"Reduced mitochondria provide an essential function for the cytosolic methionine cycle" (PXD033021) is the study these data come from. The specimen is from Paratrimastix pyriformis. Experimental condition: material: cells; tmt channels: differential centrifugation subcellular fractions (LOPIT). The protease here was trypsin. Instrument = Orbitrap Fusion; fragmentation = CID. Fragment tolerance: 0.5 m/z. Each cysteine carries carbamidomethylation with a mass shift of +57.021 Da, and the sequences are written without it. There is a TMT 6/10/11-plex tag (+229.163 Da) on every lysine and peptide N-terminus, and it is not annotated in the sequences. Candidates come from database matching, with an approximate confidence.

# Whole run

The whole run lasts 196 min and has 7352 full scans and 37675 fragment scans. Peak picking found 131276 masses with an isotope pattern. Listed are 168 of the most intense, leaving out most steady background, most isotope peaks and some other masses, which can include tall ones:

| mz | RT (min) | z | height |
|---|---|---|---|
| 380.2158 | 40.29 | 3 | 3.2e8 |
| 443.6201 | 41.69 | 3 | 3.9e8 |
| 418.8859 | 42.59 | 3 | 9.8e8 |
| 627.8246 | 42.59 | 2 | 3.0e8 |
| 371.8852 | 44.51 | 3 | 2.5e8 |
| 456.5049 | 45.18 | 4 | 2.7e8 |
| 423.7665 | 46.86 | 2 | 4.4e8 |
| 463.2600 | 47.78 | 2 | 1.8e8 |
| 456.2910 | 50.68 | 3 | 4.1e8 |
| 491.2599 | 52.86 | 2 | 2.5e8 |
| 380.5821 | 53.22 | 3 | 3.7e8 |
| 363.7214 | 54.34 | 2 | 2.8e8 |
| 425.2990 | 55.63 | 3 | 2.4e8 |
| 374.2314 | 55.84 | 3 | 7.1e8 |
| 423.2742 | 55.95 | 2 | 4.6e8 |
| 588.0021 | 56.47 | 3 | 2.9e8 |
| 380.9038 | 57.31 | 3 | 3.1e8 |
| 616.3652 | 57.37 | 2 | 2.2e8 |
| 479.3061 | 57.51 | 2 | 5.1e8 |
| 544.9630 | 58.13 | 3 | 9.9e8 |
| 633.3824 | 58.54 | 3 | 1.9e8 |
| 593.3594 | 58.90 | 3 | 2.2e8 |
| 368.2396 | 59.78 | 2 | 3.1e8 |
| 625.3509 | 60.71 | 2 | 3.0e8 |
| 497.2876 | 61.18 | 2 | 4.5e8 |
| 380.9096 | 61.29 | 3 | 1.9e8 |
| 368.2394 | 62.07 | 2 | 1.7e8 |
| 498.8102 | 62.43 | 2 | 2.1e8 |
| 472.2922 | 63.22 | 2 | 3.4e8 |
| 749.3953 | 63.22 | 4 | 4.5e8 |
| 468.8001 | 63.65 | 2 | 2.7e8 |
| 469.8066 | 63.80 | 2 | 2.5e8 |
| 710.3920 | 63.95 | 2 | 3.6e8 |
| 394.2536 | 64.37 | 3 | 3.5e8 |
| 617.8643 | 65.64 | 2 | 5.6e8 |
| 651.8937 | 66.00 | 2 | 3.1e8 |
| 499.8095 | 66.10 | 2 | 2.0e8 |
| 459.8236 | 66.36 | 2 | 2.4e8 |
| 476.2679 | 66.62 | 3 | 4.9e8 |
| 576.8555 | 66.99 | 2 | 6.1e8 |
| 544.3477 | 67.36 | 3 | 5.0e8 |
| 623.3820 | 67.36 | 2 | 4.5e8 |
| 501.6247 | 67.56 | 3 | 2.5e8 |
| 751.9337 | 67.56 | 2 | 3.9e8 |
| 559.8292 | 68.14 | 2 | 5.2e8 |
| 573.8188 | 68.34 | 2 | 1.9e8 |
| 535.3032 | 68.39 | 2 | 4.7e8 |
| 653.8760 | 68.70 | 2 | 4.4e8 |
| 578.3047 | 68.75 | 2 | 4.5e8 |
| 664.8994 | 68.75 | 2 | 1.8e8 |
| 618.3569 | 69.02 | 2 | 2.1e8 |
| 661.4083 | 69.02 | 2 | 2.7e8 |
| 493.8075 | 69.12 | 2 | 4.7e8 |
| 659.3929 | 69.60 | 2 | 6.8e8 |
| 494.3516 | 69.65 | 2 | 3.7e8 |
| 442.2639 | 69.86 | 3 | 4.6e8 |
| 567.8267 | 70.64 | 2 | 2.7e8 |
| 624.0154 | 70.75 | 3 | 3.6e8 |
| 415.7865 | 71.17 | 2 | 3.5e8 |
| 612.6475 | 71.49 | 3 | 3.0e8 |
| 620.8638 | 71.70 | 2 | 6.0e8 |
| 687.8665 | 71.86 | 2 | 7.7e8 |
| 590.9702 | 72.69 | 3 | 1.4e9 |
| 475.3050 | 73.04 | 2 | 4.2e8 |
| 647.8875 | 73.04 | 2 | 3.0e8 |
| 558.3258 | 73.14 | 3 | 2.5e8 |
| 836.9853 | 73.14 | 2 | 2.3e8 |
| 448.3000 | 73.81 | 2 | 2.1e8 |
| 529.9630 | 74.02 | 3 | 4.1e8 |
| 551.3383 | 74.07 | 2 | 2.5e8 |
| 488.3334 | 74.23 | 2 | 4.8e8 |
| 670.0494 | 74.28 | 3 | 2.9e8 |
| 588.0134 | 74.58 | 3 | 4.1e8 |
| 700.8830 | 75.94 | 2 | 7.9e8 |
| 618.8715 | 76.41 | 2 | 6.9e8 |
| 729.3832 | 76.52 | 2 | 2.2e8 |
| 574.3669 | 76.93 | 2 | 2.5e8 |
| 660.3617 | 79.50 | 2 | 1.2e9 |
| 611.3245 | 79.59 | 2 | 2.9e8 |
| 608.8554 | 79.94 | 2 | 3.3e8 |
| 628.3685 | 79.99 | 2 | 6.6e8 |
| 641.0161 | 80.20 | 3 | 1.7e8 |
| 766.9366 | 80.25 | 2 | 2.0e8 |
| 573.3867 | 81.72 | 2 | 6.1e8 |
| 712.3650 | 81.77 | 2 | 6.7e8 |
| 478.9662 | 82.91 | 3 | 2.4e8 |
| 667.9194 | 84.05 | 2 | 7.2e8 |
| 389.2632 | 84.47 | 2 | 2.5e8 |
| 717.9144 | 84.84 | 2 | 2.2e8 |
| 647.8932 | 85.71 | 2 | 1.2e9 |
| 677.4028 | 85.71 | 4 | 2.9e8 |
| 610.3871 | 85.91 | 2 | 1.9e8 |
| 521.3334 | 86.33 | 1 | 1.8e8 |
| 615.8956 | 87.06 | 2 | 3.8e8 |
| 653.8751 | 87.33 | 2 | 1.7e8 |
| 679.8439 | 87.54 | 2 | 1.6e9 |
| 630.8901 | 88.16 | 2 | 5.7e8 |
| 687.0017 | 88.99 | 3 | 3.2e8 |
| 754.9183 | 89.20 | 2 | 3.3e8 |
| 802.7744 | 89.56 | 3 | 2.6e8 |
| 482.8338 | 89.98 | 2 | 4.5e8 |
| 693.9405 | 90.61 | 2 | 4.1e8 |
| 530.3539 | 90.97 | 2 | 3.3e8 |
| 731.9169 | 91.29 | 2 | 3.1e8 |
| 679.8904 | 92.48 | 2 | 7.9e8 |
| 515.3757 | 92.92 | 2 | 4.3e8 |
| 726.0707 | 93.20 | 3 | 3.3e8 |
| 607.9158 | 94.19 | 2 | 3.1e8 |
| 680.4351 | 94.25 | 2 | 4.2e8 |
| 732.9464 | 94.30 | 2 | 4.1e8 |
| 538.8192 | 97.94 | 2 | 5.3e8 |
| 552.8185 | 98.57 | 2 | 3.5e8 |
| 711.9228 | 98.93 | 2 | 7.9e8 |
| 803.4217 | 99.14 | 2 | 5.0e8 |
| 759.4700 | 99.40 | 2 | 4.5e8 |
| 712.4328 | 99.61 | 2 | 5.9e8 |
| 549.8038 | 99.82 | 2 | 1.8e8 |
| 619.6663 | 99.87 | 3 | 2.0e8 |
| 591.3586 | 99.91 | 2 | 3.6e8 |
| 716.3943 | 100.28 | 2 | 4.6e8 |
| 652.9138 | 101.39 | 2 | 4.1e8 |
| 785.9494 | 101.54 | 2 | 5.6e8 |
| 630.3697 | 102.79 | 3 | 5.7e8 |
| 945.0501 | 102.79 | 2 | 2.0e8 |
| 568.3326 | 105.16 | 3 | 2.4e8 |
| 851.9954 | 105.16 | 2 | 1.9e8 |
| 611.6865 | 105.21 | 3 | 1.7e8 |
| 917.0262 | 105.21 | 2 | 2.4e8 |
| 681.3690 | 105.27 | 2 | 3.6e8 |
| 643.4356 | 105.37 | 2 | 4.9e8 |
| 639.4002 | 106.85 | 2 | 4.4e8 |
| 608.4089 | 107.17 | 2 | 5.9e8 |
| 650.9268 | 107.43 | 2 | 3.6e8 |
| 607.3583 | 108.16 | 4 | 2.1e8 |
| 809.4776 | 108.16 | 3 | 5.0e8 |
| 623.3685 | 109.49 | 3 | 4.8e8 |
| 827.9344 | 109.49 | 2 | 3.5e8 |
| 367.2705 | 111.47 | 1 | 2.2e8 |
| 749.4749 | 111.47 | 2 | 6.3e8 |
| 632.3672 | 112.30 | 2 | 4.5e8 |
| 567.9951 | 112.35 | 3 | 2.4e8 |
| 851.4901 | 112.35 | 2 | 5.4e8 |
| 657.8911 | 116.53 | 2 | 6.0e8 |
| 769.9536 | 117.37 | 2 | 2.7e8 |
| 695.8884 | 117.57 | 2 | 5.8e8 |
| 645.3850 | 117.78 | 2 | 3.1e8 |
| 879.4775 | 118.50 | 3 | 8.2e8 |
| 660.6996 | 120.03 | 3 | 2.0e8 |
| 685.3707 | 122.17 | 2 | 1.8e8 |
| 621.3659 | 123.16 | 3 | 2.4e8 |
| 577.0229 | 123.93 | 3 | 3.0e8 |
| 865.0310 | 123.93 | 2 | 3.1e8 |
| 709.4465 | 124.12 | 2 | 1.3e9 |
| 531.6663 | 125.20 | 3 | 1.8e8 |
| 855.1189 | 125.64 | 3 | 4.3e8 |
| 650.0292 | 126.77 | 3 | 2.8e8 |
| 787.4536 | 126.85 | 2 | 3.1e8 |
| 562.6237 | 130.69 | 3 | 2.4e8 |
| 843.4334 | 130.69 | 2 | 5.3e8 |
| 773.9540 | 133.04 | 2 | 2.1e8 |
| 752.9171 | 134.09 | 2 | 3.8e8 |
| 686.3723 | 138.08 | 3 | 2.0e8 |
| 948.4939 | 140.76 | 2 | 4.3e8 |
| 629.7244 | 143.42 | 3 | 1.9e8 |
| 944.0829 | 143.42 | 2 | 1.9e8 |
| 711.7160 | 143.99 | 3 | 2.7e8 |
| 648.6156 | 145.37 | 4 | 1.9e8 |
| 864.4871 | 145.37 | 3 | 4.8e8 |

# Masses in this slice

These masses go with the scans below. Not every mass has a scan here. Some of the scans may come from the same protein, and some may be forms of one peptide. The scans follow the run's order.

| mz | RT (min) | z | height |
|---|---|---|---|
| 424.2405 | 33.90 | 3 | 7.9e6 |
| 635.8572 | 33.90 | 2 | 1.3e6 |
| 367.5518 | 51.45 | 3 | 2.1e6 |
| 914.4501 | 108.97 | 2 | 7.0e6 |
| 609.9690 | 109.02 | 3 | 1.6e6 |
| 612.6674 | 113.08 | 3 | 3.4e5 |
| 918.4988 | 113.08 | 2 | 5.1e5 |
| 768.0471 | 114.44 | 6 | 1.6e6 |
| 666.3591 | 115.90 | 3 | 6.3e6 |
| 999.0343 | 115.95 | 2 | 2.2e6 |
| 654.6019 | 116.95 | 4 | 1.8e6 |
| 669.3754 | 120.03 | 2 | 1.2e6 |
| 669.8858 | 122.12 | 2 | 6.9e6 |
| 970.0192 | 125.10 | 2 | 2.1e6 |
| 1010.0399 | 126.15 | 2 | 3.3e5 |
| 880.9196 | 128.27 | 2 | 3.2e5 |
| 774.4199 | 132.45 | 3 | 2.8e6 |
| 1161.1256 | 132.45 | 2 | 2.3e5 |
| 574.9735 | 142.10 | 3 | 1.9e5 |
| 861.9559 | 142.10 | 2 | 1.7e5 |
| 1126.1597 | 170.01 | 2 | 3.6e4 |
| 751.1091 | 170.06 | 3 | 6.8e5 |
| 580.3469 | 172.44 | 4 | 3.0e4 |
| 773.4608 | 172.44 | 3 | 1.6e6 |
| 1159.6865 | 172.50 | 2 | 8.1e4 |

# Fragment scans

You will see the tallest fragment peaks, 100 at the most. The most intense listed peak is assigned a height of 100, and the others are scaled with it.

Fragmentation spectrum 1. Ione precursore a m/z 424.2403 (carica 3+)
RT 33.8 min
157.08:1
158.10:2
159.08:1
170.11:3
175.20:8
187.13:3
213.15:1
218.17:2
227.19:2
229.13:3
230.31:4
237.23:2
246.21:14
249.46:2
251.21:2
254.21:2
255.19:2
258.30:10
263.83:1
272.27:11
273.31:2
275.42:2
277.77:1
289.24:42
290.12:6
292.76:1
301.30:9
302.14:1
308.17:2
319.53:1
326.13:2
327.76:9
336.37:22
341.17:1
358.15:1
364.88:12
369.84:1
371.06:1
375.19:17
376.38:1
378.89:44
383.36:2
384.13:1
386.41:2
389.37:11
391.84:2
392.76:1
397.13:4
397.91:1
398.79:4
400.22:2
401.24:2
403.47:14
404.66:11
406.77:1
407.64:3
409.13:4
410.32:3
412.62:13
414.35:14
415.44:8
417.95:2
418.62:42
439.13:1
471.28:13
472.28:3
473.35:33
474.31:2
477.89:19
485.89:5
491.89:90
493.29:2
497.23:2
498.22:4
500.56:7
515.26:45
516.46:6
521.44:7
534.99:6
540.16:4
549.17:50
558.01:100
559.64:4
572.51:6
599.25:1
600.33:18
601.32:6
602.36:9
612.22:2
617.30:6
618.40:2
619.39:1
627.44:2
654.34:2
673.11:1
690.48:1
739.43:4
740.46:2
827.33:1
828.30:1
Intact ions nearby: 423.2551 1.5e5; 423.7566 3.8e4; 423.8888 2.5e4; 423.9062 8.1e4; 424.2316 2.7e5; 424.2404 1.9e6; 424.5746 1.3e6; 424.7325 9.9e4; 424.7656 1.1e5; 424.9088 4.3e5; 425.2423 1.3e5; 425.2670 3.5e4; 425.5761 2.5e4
Rank 1: ALGERPENR
Confidence: 0.95
Peak labels:
mz,ion
158.10,y1-NH3
175.20,y1
258.30,y4(2+)
272.27,y2-NH3
289.24,y2
301.30,b1
336.37,y5(2+)
378.89,b5(2+)
414.35,b2
418.62,parent-H2O(3+)
471.28,b3
472.28,b3 isotope
485.89,y8(2+)
491.89,b7(2+)
515.26,y4
549.17,b8(2+)
600.33,b4
601.32,b4 isotope

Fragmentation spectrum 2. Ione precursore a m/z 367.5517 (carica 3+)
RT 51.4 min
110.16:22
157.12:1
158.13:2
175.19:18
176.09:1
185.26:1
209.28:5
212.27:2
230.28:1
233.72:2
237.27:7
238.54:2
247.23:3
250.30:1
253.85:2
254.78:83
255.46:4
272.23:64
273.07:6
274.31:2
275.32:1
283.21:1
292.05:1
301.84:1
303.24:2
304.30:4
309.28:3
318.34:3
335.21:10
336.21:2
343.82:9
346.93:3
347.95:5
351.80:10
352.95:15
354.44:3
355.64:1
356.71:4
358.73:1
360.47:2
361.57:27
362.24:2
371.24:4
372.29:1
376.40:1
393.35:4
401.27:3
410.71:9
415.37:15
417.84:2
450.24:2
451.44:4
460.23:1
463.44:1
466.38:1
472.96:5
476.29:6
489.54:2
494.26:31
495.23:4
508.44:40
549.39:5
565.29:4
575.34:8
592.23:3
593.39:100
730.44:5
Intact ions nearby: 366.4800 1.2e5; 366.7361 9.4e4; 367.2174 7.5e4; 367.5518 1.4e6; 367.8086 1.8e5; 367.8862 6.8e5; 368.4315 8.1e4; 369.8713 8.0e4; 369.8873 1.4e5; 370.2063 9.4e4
Rank 1: YTVHVPR
Confidence: 0.99
Peak labels:
mz,ion
110.16,Imm-H
158.13,y1-NH3
175.19,y1
254.78,y4(2+)
272.23,y2
304.30,y5(2+)
361.57,parent-H2O(3+)
371.24,y3
372.29,y3 isotope
393.35,b1
415.37,b5(2+)
476.29,b2-H2O
494.26,b2
495.23,b2 isotope
508.44,y4
575.34,b3-H2O
593.39,b3
730.44,b4

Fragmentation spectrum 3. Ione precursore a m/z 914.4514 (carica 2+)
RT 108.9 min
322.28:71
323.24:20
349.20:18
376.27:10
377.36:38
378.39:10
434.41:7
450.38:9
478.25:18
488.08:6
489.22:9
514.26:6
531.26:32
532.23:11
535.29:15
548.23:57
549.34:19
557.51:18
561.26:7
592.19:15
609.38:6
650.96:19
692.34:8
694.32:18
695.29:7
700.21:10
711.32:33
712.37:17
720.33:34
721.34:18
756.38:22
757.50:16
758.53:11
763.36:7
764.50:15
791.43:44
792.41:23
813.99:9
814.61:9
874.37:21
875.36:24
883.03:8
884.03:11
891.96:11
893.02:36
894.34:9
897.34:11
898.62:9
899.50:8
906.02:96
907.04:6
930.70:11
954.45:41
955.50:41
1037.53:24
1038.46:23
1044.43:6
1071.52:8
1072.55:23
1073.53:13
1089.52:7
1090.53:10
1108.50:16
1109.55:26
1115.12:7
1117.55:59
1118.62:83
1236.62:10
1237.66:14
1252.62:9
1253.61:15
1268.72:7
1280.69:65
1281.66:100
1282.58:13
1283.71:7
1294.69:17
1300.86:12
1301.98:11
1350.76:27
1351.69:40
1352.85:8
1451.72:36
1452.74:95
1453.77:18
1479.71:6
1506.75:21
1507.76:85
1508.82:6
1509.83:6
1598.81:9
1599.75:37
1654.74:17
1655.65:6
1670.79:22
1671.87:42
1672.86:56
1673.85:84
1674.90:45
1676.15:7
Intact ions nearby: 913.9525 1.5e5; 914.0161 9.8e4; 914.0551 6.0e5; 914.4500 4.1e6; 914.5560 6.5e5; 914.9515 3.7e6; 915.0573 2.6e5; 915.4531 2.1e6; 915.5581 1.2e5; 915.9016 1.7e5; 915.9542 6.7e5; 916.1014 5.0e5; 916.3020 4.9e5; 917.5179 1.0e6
Rank 1: FTGGQAYYYPEFR
Confidence: 0.99
Peak labels:
mz,ion
322.28,y2
349.20,a1
377.36,b1
378.39,b1 isotope
450.38,a2
478.25,b2
535.29,b3
548.23,y4
549.34,y4 isotope
592.19,b4
692.34,a5
694.32,y5-NH3
695.29,y5-NH3 isotope
711.32,y5
712.37,y5 isotope
720.33,b5
721.34,b5 isotope
763.36,a6
791.43,b6
792.41,b6 isotope
874.37,y6
954.45,b7
1037.53,y7
1089.52,a8
1090.53,y8-H2O
1108.50,y8
1117.55,b8
1236.62,y9
1280.69,b9
1350.76,y11
1451.72,y12
1506.75,b11

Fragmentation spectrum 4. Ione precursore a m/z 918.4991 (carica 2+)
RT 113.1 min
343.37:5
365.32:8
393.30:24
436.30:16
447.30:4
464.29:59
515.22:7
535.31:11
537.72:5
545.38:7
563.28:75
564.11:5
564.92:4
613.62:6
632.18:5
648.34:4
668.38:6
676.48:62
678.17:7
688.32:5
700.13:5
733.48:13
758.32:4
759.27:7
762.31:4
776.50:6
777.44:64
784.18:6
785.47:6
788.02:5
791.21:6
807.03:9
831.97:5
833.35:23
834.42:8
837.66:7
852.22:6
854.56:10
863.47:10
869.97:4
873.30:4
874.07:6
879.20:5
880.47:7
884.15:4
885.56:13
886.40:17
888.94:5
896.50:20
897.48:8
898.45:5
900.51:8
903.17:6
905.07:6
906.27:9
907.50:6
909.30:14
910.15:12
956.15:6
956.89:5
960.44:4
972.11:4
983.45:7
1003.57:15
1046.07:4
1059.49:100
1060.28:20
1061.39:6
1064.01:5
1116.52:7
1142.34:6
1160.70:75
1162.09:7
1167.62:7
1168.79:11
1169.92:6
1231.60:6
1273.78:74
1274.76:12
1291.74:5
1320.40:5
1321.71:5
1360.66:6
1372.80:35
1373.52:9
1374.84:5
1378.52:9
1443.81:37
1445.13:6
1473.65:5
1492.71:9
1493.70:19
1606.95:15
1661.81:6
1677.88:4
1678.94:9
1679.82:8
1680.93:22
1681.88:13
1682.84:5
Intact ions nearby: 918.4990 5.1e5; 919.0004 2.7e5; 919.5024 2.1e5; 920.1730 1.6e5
Rank 1: YAVITPEGCASILGR
Confidence: 0.99
Peak labels:
mz,ion
365.32,a1
393.30,b1
436.30,a2
464.29,b2
535.31,a3
563.28,b3
564.11,b3 isotope
648.34,a4
676.48,b4
758.32,y7-H2O
776.50,y7
777.44,b5
833.35,y8
834.42,y8 isotope
909.30,parent-H2O(2+)
1003.57,b7
1059.49,y10
1160.70,y11
1273.78,y12
1274.76,y12 isotope
1291.74,b10
1360.66,b11-H2O
1372.80,y13
1378.52,b11
1443.81,y14
1473.65,b12-H2O
1661.81,b14

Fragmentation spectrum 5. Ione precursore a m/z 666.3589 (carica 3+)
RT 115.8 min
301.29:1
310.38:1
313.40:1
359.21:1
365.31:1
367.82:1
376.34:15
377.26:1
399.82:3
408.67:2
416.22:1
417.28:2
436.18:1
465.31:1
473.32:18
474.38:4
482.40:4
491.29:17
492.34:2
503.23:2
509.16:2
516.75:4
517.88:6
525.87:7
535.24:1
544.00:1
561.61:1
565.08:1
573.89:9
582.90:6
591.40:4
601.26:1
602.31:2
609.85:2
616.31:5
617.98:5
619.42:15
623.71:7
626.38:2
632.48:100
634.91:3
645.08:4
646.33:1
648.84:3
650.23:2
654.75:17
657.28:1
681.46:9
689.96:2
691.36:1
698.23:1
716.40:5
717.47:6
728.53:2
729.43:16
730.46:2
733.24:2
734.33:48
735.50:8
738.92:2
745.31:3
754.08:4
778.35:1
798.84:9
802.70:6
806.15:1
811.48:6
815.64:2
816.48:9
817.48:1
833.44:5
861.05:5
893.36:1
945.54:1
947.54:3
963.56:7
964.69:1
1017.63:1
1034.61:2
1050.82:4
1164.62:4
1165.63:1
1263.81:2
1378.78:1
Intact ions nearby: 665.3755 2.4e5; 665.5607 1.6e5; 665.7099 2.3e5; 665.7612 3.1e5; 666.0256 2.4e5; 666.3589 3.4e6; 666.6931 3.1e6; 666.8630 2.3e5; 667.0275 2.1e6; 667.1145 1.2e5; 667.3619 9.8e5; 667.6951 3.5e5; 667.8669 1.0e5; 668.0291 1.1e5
Rank 1: SADLLSFSNVDQDK
Confidence: 0.99
Peak labels:
mz,ion
376.34,y1
377.26,y1 isotope
473.32,y2-H2O or b7-H2O(2+)
482.40,b7(2+)
491.29,y2
492.34,y2 isotope
516.75,b8-H2O(2+)
517.88,y7(2+)
525.87,b8(2+)
573.89,b9-H2O(2+)
591.40,y8(2+)
602.31,y3-NH3
616.31,b4
619.42,y3
632.48,b10(2+)
634.91,y9(2+)
689.96,b11(2+)
716.40,y4-H2O
729.43,b5
730.46,b5 isotope
734.33,y4
735.50,y4 isotope
754.08,b12(2+)
811.48,b13(2+)
816.48,b6
817.48,b6 isotope
833.44,y5
947.54,y6
963.56,b7
964.69,b7 isotope
1034.61,y7
1164.62,b9
1165.63,b9 isotope

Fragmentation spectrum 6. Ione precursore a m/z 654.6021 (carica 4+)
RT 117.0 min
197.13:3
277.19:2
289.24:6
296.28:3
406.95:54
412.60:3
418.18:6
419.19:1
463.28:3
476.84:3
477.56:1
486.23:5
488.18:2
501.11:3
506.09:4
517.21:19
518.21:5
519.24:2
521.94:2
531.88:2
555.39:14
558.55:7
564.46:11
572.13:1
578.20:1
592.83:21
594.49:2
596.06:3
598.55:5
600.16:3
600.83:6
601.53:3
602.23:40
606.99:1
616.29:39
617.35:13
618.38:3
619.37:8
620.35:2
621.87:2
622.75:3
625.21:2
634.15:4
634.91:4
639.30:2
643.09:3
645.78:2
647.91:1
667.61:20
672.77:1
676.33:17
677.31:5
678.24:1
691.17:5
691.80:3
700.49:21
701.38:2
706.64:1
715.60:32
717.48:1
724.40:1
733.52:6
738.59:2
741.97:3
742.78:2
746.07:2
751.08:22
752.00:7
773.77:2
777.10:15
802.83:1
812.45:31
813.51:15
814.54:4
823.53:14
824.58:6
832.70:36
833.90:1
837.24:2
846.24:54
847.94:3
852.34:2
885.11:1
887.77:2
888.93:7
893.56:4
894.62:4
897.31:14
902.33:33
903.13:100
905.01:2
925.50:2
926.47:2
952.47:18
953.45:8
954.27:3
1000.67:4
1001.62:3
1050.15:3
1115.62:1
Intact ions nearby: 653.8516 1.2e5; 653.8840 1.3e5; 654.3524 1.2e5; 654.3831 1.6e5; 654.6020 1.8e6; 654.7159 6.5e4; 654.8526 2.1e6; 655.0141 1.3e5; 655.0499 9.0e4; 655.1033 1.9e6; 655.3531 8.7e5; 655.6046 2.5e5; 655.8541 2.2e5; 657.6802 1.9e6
Rank 1: LYLGFEYATEHHLPVVVENR
Confidence: 0.99
Peak labels:
mz,ion
289.24,y2
406.95,y7(2+)
418.18,y3
419.19,y3 isotope
463.28,y8(2+)
517.21,y4
518.21,y4 isotope
555.39,y14(3+)
564.46,b12(3+)
602.23,b13(3+)
616.29,y5
617.35,y5 isotope
619.37,b3
620.35,b3 isotope
667.61,b15(3+)
676.33,b4
677.31,b4 isotope
715.60,y12(2+)
751.08,y13(2+)
812.45,y7
813.51,y7 isotope
823.53,b5 or y14-H2O(2+)
832.70,y14(2+)
846.24,b12(2+)
897.31,y15(2+)
902.33,b13(2+)
925.50,y8
926.47,y8 isotope
952.47,b6
953.45,b6 isotope
1000.67,b15(2+)
1050.15,b16(2+)

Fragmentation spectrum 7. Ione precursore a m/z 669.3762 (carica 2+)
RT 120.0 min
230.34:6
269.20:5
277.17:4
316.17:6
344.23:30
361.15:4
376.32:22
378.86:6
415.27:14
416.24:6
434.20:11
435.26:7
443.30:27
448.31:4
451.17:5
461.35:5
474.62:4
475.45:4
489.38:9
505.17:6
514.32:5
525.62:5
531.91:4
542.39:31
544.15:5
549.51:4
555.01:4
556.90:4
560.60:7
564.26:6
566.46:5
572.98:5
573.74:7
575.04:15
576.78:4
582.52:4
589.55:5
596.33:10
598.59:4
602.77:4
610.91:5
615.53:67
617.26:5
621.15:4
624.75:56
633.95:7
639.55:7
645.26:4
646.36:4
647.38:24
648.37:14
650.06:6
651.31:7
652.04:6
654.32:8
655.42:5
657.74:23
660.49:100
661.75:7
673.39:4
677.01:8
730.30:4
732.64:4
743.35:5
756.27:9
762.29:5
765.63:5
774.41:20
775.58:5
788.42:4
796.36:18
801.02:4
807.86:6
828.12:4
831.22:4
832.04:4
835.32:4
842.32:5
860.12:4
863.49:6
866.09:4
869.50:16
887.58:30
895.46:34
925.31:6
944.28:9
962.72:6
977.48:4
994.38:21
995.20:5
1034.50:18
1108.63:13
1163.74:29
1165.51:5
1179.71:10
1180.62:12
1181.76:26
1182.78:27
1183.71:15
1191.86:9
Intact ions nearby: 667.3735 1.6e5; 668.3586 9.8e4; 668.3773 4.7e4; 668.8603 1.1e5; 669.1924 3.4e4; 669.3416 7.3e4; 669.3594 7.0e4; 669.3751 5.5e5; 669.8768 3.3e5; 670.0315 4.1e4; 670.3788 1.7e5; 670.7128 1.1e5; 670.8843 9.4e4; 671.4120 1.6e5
Rank 1: NVVMTLFER
Confidence: 0.99
Peak labels:
mz,ion
316.17,a1
344.23,b1
415.27,a2
434.20,y3-NH3
443.30,b2
451.17,y3
514.32,a3
542.39,b3
564.26,y4
647.38,y5-H2O
660.49,parent-H2O(2+)
673.39,b4
774.41,b5
775.58,b5 isotope
796.36,y6
869.50,b6-H2O
887.58,b6
895.46,y7
977.48,y8-NH3
1034.50,b7
1163.74,b8

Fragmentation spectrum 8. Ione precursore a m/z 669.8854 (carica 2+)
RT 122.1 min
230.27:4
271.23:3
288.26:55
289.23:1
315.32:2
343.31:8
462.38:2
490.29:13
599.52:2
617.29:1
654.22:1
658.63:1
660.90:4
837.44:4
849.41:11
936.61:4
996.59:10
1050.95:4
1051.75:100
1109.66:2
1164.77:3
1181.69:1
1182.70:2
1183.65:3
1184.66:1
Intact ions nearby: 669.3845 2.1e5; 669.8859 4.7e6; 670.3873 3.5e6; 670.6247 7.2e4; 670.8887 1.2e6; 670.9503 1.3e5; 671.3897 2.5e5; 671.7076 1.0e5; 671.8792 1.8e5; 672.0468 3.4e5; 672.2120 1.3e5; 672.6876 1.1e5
Rank 1: LFPSYVDLR
Confidence: 0.99
Peak labels:
mz,ion
271.23,y2-NH3
288.26,y2
315.32,a1
343.31,b1
462.38,a2
490.29,b2
660.90,parent-H2O(2+)
837.44,b5
849.41,y7
936.61,b6
996.59,y8
1051.75,b7
1164.77,b8

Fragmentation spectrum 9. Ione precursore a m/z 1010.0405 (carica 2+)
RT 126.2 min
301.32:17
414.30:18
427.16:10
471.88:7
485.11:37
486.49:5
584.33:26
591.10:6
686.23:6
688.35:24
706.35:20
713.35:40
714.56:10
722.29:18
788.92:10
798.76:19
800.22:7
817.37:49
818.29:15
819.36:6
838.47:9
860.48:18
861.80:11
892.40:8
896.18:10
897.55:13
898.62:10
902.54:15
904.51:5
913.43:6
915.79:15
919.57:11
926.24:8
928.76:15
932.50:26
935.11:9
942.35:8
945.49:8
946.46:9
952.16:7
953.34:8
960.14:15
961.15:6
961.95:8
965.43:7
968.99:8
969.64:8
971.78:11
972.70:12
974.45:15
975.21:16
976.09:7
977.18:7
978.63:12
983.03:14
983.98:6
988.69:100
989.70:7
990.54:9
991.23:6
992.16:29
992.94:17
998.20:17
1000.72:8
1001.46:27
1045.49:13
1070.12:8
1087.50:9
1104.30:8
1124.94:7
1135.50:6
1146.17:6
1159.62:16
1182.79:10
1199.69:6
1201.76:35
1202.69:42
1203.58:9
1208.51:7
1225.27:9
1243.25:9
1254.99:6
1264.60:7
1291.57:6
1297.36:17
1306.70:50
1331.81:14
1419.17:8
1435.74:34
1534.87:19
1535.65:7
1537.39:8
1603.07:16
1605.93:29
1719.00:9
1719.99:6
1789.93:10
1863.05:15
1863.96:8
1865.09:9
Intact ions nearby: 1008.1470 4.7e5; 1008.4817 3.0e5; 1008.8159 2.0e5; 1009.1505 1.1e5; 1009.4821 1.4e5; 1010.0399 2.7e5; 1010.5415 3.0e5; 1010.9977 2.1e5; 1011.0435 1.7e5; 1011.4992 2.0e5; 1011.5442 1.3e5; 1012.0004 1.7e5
Rank 1: ALAVEFNIDESLANQR
Confidence: 0.99
Peak labels:
mz,ion
301.32,b1
414.30,b2
485.11,b3
584.33,b4
688.35,y6
713.35,b5
817.37,y7
818.29,y7 isotope
860.48,b6
932.50,y8
946.46,a7
974.45,b7
1045.49,y9
1087.50,b8
1159.62,y10
1202.69,b9
1203.58,b9 isotope
1306.70,y11
1331.81,b10
1435.74,y12
1534.87,y13
1603.07,b13
1605.93,y14
1719.00,y15
1719.99,y15 isotope

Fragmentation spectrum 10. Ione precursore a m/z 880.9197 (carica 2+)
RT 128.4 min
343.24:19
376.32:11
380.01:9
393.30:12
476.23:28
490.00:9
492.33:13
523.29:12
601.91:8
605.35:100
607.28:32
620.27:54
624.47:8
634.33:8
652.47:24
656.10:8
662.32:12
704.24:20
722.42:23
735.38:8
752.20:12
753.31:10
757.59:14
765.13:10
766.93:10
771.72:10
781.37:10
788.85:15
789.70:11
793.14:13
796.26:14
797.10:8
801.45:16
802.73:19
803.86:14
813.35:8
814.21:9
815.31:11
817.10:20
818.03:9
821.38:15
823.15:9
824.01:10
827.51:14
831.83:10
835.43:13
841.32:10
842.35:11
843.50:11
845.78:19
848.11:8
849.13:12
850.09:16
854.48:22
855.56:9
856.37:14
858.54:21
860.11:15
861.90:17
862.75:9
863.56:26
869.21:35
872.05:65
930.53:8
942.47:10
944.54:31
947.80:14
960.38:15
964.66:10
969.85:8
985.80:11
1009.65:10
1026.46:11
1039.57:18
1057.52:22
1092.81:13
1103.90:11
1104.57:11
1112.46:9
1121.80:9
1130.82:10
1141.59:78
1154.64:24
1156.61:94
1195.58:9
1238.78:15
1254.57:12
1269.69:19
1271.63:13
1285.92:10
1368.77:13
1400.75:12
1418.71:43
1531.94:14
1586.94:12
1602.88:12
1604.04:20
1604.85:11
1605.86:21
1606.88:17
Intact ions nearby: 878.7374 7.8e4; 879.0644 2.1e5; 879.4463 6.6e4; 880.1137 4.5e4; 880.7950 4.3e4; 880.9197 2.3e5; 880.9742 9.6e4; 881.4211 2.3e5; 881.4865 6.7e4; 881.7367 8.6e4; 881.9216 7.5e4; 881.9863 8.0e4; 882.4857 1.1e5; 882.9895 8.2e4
Rank 1: IFDCFNDLNSMR
Confidence: 0.99
Peak labels:
mz,ion
343.24,b1
393.30,y3
605.35,b3
620.27,y5
735.38,y6
872.05,parent-H2O(2+)
1026.46,b6
1141.59,b7
1156.61,y9
1254.57,b8
1271.63,y10
1368.77,b9
1418.71,y11
1586.94,b11

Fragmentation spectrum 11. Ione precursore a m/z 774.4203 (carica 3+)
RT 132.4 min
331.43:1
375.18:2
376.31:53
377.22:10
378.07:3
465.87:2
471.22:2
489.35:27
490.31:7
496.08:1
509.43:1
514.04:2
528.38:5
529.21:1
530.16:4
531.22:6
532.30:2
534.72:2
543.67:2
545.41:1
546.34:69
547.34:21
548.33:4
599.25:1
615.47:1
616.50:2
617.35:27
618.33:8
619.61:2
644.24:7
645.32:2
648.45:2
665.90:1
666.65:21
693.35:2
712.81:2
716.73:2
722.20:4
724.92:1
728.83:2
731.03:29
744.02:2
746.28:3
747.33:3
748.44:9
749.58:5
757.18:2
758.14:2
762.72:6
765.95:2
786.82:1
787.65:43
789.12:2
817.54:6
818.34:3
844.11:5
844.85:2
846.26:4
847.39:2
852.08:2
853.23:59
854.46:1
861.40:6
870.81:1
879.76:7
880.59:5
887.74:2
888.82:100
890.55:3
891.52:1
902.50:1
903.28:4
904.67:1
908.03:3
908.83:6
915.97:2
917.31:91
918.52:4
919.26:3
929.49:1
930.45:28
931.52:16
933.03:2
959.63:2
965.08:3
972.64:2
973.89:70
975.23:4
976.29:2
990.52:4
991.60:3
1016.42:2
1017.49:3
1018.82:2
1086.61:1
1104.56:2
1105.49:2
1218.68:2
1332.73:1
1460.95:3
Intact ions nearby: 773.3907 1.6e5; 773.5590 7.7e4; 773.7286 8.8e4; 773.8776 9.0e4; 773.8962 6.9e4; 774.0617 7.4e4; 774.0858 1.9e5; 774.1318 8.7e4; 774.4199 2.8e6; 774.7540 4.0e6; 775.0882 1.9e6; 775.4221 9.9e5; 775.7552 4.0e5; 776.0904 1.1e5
Rank 1: DGQSEAISSNLELMAGLK
Confidence: 0.99
Peak labels:
mz,ion
376.31,y1
377.22,y1 isotope
489.35,y2
490.31,y2 isotope
528.38,y3-H2O
529.21,y3-H2O isotope
530.16,b3
546.34,y3
547.34,y3 isotope
617.35,y4
618.33,y4 isotope
666.65,b11(2+)
731.03,b12(2+)
746.28,b5
748.44,y5
749.58,y5 isotope
787.65,b13(2+)
853.23,y14(2+) or b14(2+)
888.82,b15(2+)
908.03,b16-H2O(2+)
917.31,b16(2+)
930.45,b7
931.52,b7 isotope
973.89,b17(2+)
990.52,y7
991.60,y7 isotope
1017.49,b8
1104.56,b9
1218.68,b10

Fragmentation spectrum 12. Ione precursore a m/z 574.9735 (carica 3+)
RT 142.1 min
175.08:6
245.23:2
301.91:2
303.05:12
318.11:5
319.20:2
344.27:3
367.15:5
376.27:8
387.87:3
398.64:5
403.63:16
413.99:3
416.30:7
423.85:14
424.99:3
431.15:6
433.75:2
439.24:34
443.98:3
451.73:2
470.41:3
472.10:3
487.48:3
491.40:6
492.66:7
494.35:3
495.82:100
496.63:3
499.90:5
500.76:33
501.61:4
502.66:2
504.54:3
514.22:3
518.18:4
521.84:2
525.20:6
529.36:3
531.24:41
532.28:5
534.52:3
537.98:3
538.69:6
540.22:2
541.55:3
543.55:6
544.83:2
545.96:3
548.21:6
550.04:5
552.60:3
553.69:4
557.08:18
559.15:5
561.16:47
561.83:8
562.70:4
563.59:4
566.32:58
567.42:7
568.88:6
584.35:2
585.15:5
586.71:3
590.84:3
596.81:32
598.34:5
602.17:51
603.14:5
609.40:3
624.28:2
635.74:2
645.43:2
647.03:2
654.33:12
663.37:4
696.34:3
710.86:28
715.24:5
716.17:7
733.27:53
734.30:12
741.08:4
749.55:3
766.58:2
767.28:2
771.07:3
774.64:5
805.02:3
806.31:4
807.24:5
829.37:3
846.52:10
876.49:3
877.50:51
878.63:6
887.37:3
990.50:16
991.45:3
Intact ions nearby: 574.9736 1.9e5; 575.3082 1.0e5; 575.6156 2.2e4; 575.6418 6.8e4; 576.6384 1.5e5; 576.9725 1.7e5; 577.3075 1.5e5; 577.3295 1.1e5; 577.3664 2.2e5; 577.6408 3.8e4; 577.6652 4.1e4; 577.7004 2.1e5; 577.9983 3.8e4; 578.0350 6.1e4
Rank 1: ASVDFGAIMADLQR
Confidence: 0.99
Peak labels:
mz,ion
175.08,y1
303.05,y2
403.63,b6(2+)
416.30,y3
423.85,y7(2+)
439.24,b7(2+)
495.82,b8(2+)
531.24,y4
532.28,y4 isotope
561.16,y10(2+) or b9(2+)
596.81,b10(2+)
602.17,y5 or b4
654.33,b11(2+)
710.86,b12(2+)
733.27,y6
734.30,y6 isotope
806.31,b6
846.52,y7
877.50,b7
878.63,b7 isotope
990.50,b8
991.45,b8 isotope

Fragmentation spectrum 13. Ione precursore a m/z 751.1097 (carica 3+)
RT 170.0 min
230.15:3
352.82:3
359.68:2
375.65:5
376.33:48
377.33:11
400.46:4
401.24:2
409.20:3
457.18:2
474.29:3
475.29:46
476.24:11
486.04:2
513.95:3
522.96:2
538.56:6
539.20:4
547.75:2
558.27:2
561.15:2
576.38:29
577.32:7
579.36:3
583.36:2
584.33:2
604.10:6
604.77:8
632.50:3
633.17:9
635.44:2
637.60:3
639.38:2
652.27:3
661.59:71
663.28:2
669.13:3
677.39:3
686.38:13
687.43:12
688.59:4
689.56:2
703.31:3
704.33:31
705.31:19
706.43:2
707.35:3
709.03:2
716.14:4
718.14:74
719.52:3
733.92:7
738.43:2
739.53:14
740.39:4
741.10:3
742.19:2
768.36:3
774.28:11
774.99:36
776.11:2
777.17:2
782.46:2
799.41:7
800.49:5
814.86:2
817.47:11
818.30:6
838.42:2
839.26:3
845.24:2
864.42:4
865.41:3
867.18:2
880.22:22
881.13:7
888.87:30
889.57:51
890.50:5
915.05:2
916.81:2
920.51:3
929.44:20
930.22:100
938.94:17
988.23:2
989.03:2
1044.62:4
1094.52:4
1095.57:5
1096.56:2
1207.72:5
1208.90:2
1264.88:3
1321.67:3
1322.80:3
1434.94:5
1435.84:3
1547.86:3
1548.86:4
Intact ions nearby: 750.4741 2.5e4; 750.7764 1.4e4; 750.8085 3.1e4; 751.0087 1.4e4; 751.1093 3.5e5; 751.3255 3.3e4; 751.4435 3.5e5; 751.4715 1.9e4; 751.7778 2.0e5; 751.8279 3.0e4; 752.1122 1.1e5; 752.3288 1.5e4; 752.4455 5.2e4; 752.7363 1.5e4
Rank 1: VWTTFTEIGGLIQTVK
Confidence: 0.99
Peak labels:
mz,ion
376.33,y1
377.33,y1 isotope
475.29,y2
476.24,y2 isotope
522.96,y8(2+)
576.38,y3
577.32,y3 isotope
579.36,y9(2+)
604.77,b8(2+)
633.17,b9(2+)
661.59,b10(2+)
686.38,y4-H2O
704.33,y4
718.14,b11(2+)
774.28,b12(2+)
817.47,y5
818.30,y5 isotope
864.42,b5
865.41,b5 isotope
880.22,b14-H2O(2+)
888.87,b14(2+)
929.44,b15-H2O(2+)
938.94,b15(2+)
1044.62,y8
1094.52,b7
1207.72,b8
1208.90,b8 isotope
1321.67,b10
1547.86,b12
1548.86,b12 isotope

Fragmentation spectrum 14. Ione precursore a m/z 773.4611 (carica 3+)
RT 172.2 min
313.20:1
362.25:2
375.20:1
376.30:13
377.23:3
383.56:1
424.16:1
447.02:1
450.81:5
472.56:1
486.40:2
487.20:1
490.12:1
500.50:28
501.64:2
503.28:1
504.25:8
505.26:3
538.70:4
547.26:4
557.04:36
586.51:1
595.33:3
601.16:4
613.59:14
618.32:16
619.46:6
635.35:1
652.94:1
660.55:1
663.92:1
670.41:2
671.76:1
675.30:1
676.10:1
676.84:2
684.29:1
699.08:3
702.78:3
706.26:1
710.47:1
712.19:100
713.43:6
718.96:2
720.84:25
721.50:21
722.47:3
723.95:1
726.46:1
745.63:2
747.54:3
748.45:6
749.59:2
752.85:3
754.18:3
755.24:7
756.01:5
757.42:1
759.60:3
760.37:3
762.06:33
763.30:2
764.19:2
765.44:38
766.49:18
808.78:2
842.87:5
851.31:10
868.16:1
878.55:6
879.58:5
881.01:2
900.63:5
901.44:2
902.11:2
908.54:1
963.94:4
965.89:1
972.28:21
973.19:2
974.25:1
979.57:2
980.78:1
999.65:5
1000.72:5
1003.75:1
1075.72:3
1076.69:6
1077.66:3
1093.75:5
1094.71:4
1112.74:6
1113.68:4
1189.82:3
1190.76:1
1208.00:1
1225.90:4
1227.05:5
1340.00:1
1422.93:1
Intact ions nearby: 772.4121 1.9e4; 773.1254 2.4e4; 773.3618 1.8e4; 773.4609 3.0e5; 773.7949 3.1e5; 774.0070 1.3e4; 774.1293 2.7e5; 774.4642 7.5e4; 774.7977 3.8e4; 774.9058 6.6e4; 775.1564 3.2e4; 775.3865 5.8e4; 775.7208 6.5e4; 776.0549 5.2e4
Rank 1: IGFAGPQVILNTIFNQK
Confidence: 0.99
Peak labels:
mz,ion
376.30,y1
377.23,y1 isotope
486.40,y2-H2O
500.50,b8(2+)
504.25,y2
505.26,y2 isotope
557.04,b9(2+)
613.59,b10(2+)
618.32,y3 or b4
712.19,b12-H2O(2+)
720.84,b12(2+)
747.54,y4-H2O
748.45,y4-NH3
749.59,y4-NH3 isotope
765.44,y4
766.49,y4 isotope
851.31,y13(2+) or b14(2+)
878.55,y5
900.63,b7
901.44,b7 isotope
972.28,b16(2+)
999.65,b8
1075.72,y7-H2O
1076.69,y7-NH3
1077.66,y7-NH3 isotope
1093.75,y7
1112.74,b9
1113.68,b9 isotope
1225.90,b10

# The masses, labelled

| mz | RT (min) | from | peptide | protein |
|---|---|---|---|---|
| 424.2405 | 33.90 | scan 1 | ALGERPENR | acetyl-CoA carboxytransferase (A0ABQ8UHD7) |
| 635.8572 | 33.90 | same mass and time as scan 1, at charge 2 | ALGERPENR | acetyl-CoA carboxytransferase (A0ABQ8UHD7) |
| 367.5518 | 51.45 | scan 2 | YTVHVPR | acetyl-CoA carboxytransferase (A0ABQ8UHD7) |
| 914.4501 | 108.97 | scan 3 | FTGGQAYYYPEFR | Uncharacterized protein (A0ABQ8UA89) |
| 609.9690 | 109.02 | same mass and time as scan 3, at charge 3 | FTGGQAYYYPEFR | Uncharacterized protein (A0ABQ8UA89) |
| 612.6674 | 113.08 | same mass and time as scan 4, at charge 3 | YAVITPEGCASILGR | acetyl-CoA carboxytransferase (A0ABQ8UHD7) |
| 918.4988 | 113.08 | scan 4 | YAVITPEGCASILGR | acetyl-CoA carboxytransferase (A0ABQ8UHD7) |
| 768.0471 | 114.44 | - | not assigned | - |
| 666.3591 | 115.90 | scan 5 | SADLLSFSNVDQDK | Uncharacterized protein (A0ABQ8UA89) |
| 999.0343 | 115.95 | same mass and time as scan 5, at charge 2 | SADLLSFSNVDQDK | Uncharacterized protein (A0ABQ8UA89) |
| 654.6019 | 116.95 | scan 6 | LYLGFEYATEHHLPVVVENR | acetyl-CoA carboxytransferase (A0ABQ8UHD7) |
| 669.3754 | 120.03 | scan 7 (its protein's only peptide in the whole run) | NVVMTLFER | Uncharacterized protein (A0ABQ8UCD9) (rests on one peptide) |
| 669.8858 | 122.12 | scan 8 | LFPSYVDLR | acetyl-CoA carboxytransferase (A0ABQ8UHD7) |
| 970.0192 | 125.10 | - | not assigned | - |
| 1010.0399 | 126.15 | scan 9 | ALAVEFNIDESLANQR | Uncharacterized protein (A0ABQ8UA89) |
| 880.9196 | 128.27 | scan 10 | IFDCFNDLNSMR | acetyl-CoA carboxytransferase (A0ABQ8UHD7) |
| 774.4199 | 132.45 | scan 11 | DGQSEAISSNLELMAGLK | acetyl-CoA carboxytransferase (A0ABQ8UHD7) |
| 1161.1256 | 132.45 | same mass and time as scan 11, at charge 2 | DGQSEAISSNLELMAGLK | acetyl-CoA carboxytransferase (A0ABQ8UHD7) |
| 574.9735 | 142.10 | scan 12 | ASVDFGAIMADLQR | acetyl-CoA carboxytransferase (A0ABQ8UHD7) |
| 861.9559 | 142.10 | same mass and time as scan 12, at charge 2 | ASVDFGAIMADLQR | acetyl-CoA carboxytransferase (A0ABQ8UHD7) |
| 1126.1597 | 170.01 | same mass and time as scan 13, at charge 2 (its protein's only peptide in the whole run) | VWTTFTEIGGLIQTVK | Metallophosphatase family protein (A0ABQ8URE5) (rests on one peptide) |
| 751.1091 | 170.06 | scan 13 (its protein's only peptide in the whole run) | VWTTFTEIGGLIQTVK | Metallophosphatase family protein (A0ABQ8URE5) (rests on one peptide) |
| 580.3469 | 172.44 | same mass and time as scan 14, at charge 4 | IGFAGPQVILNTIFNQK | acetyl-CoA carboxytransferase (A0ABQ8UHD7) |
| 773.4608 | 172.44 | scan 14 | IGFAGPQVILNTIFNQK | acetyl-CoA carboxytransferase (A0ABQ8UHD7) |
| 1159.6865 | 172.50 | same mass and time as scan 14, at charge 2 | IGFAGPQVILNTIFNQK | acetyl-CoA carboxytransferase (A0ABQ8UHD7) |

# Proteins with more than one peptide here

- Scans 1, 2, 4, 6, 8, 10, 11, 12 and 14: 9 peptides of acetyl-CoA carboxytransferase (PAPYR_5624, A0ABQ8UHD7). These scans cover residues 101-120, 184-200, 338-346, 431-448, 481-495, 821-832, 1122-1135, 1191-1197 and 1207-1215 of its 1345 residues.
- Scans 3, 5 and 9: 3 peptides of Uncharacterized protein (PAPYR_8664, A0ABQ8UA89). These scans cover residues 52-64 and 111-140 of its 456 residues.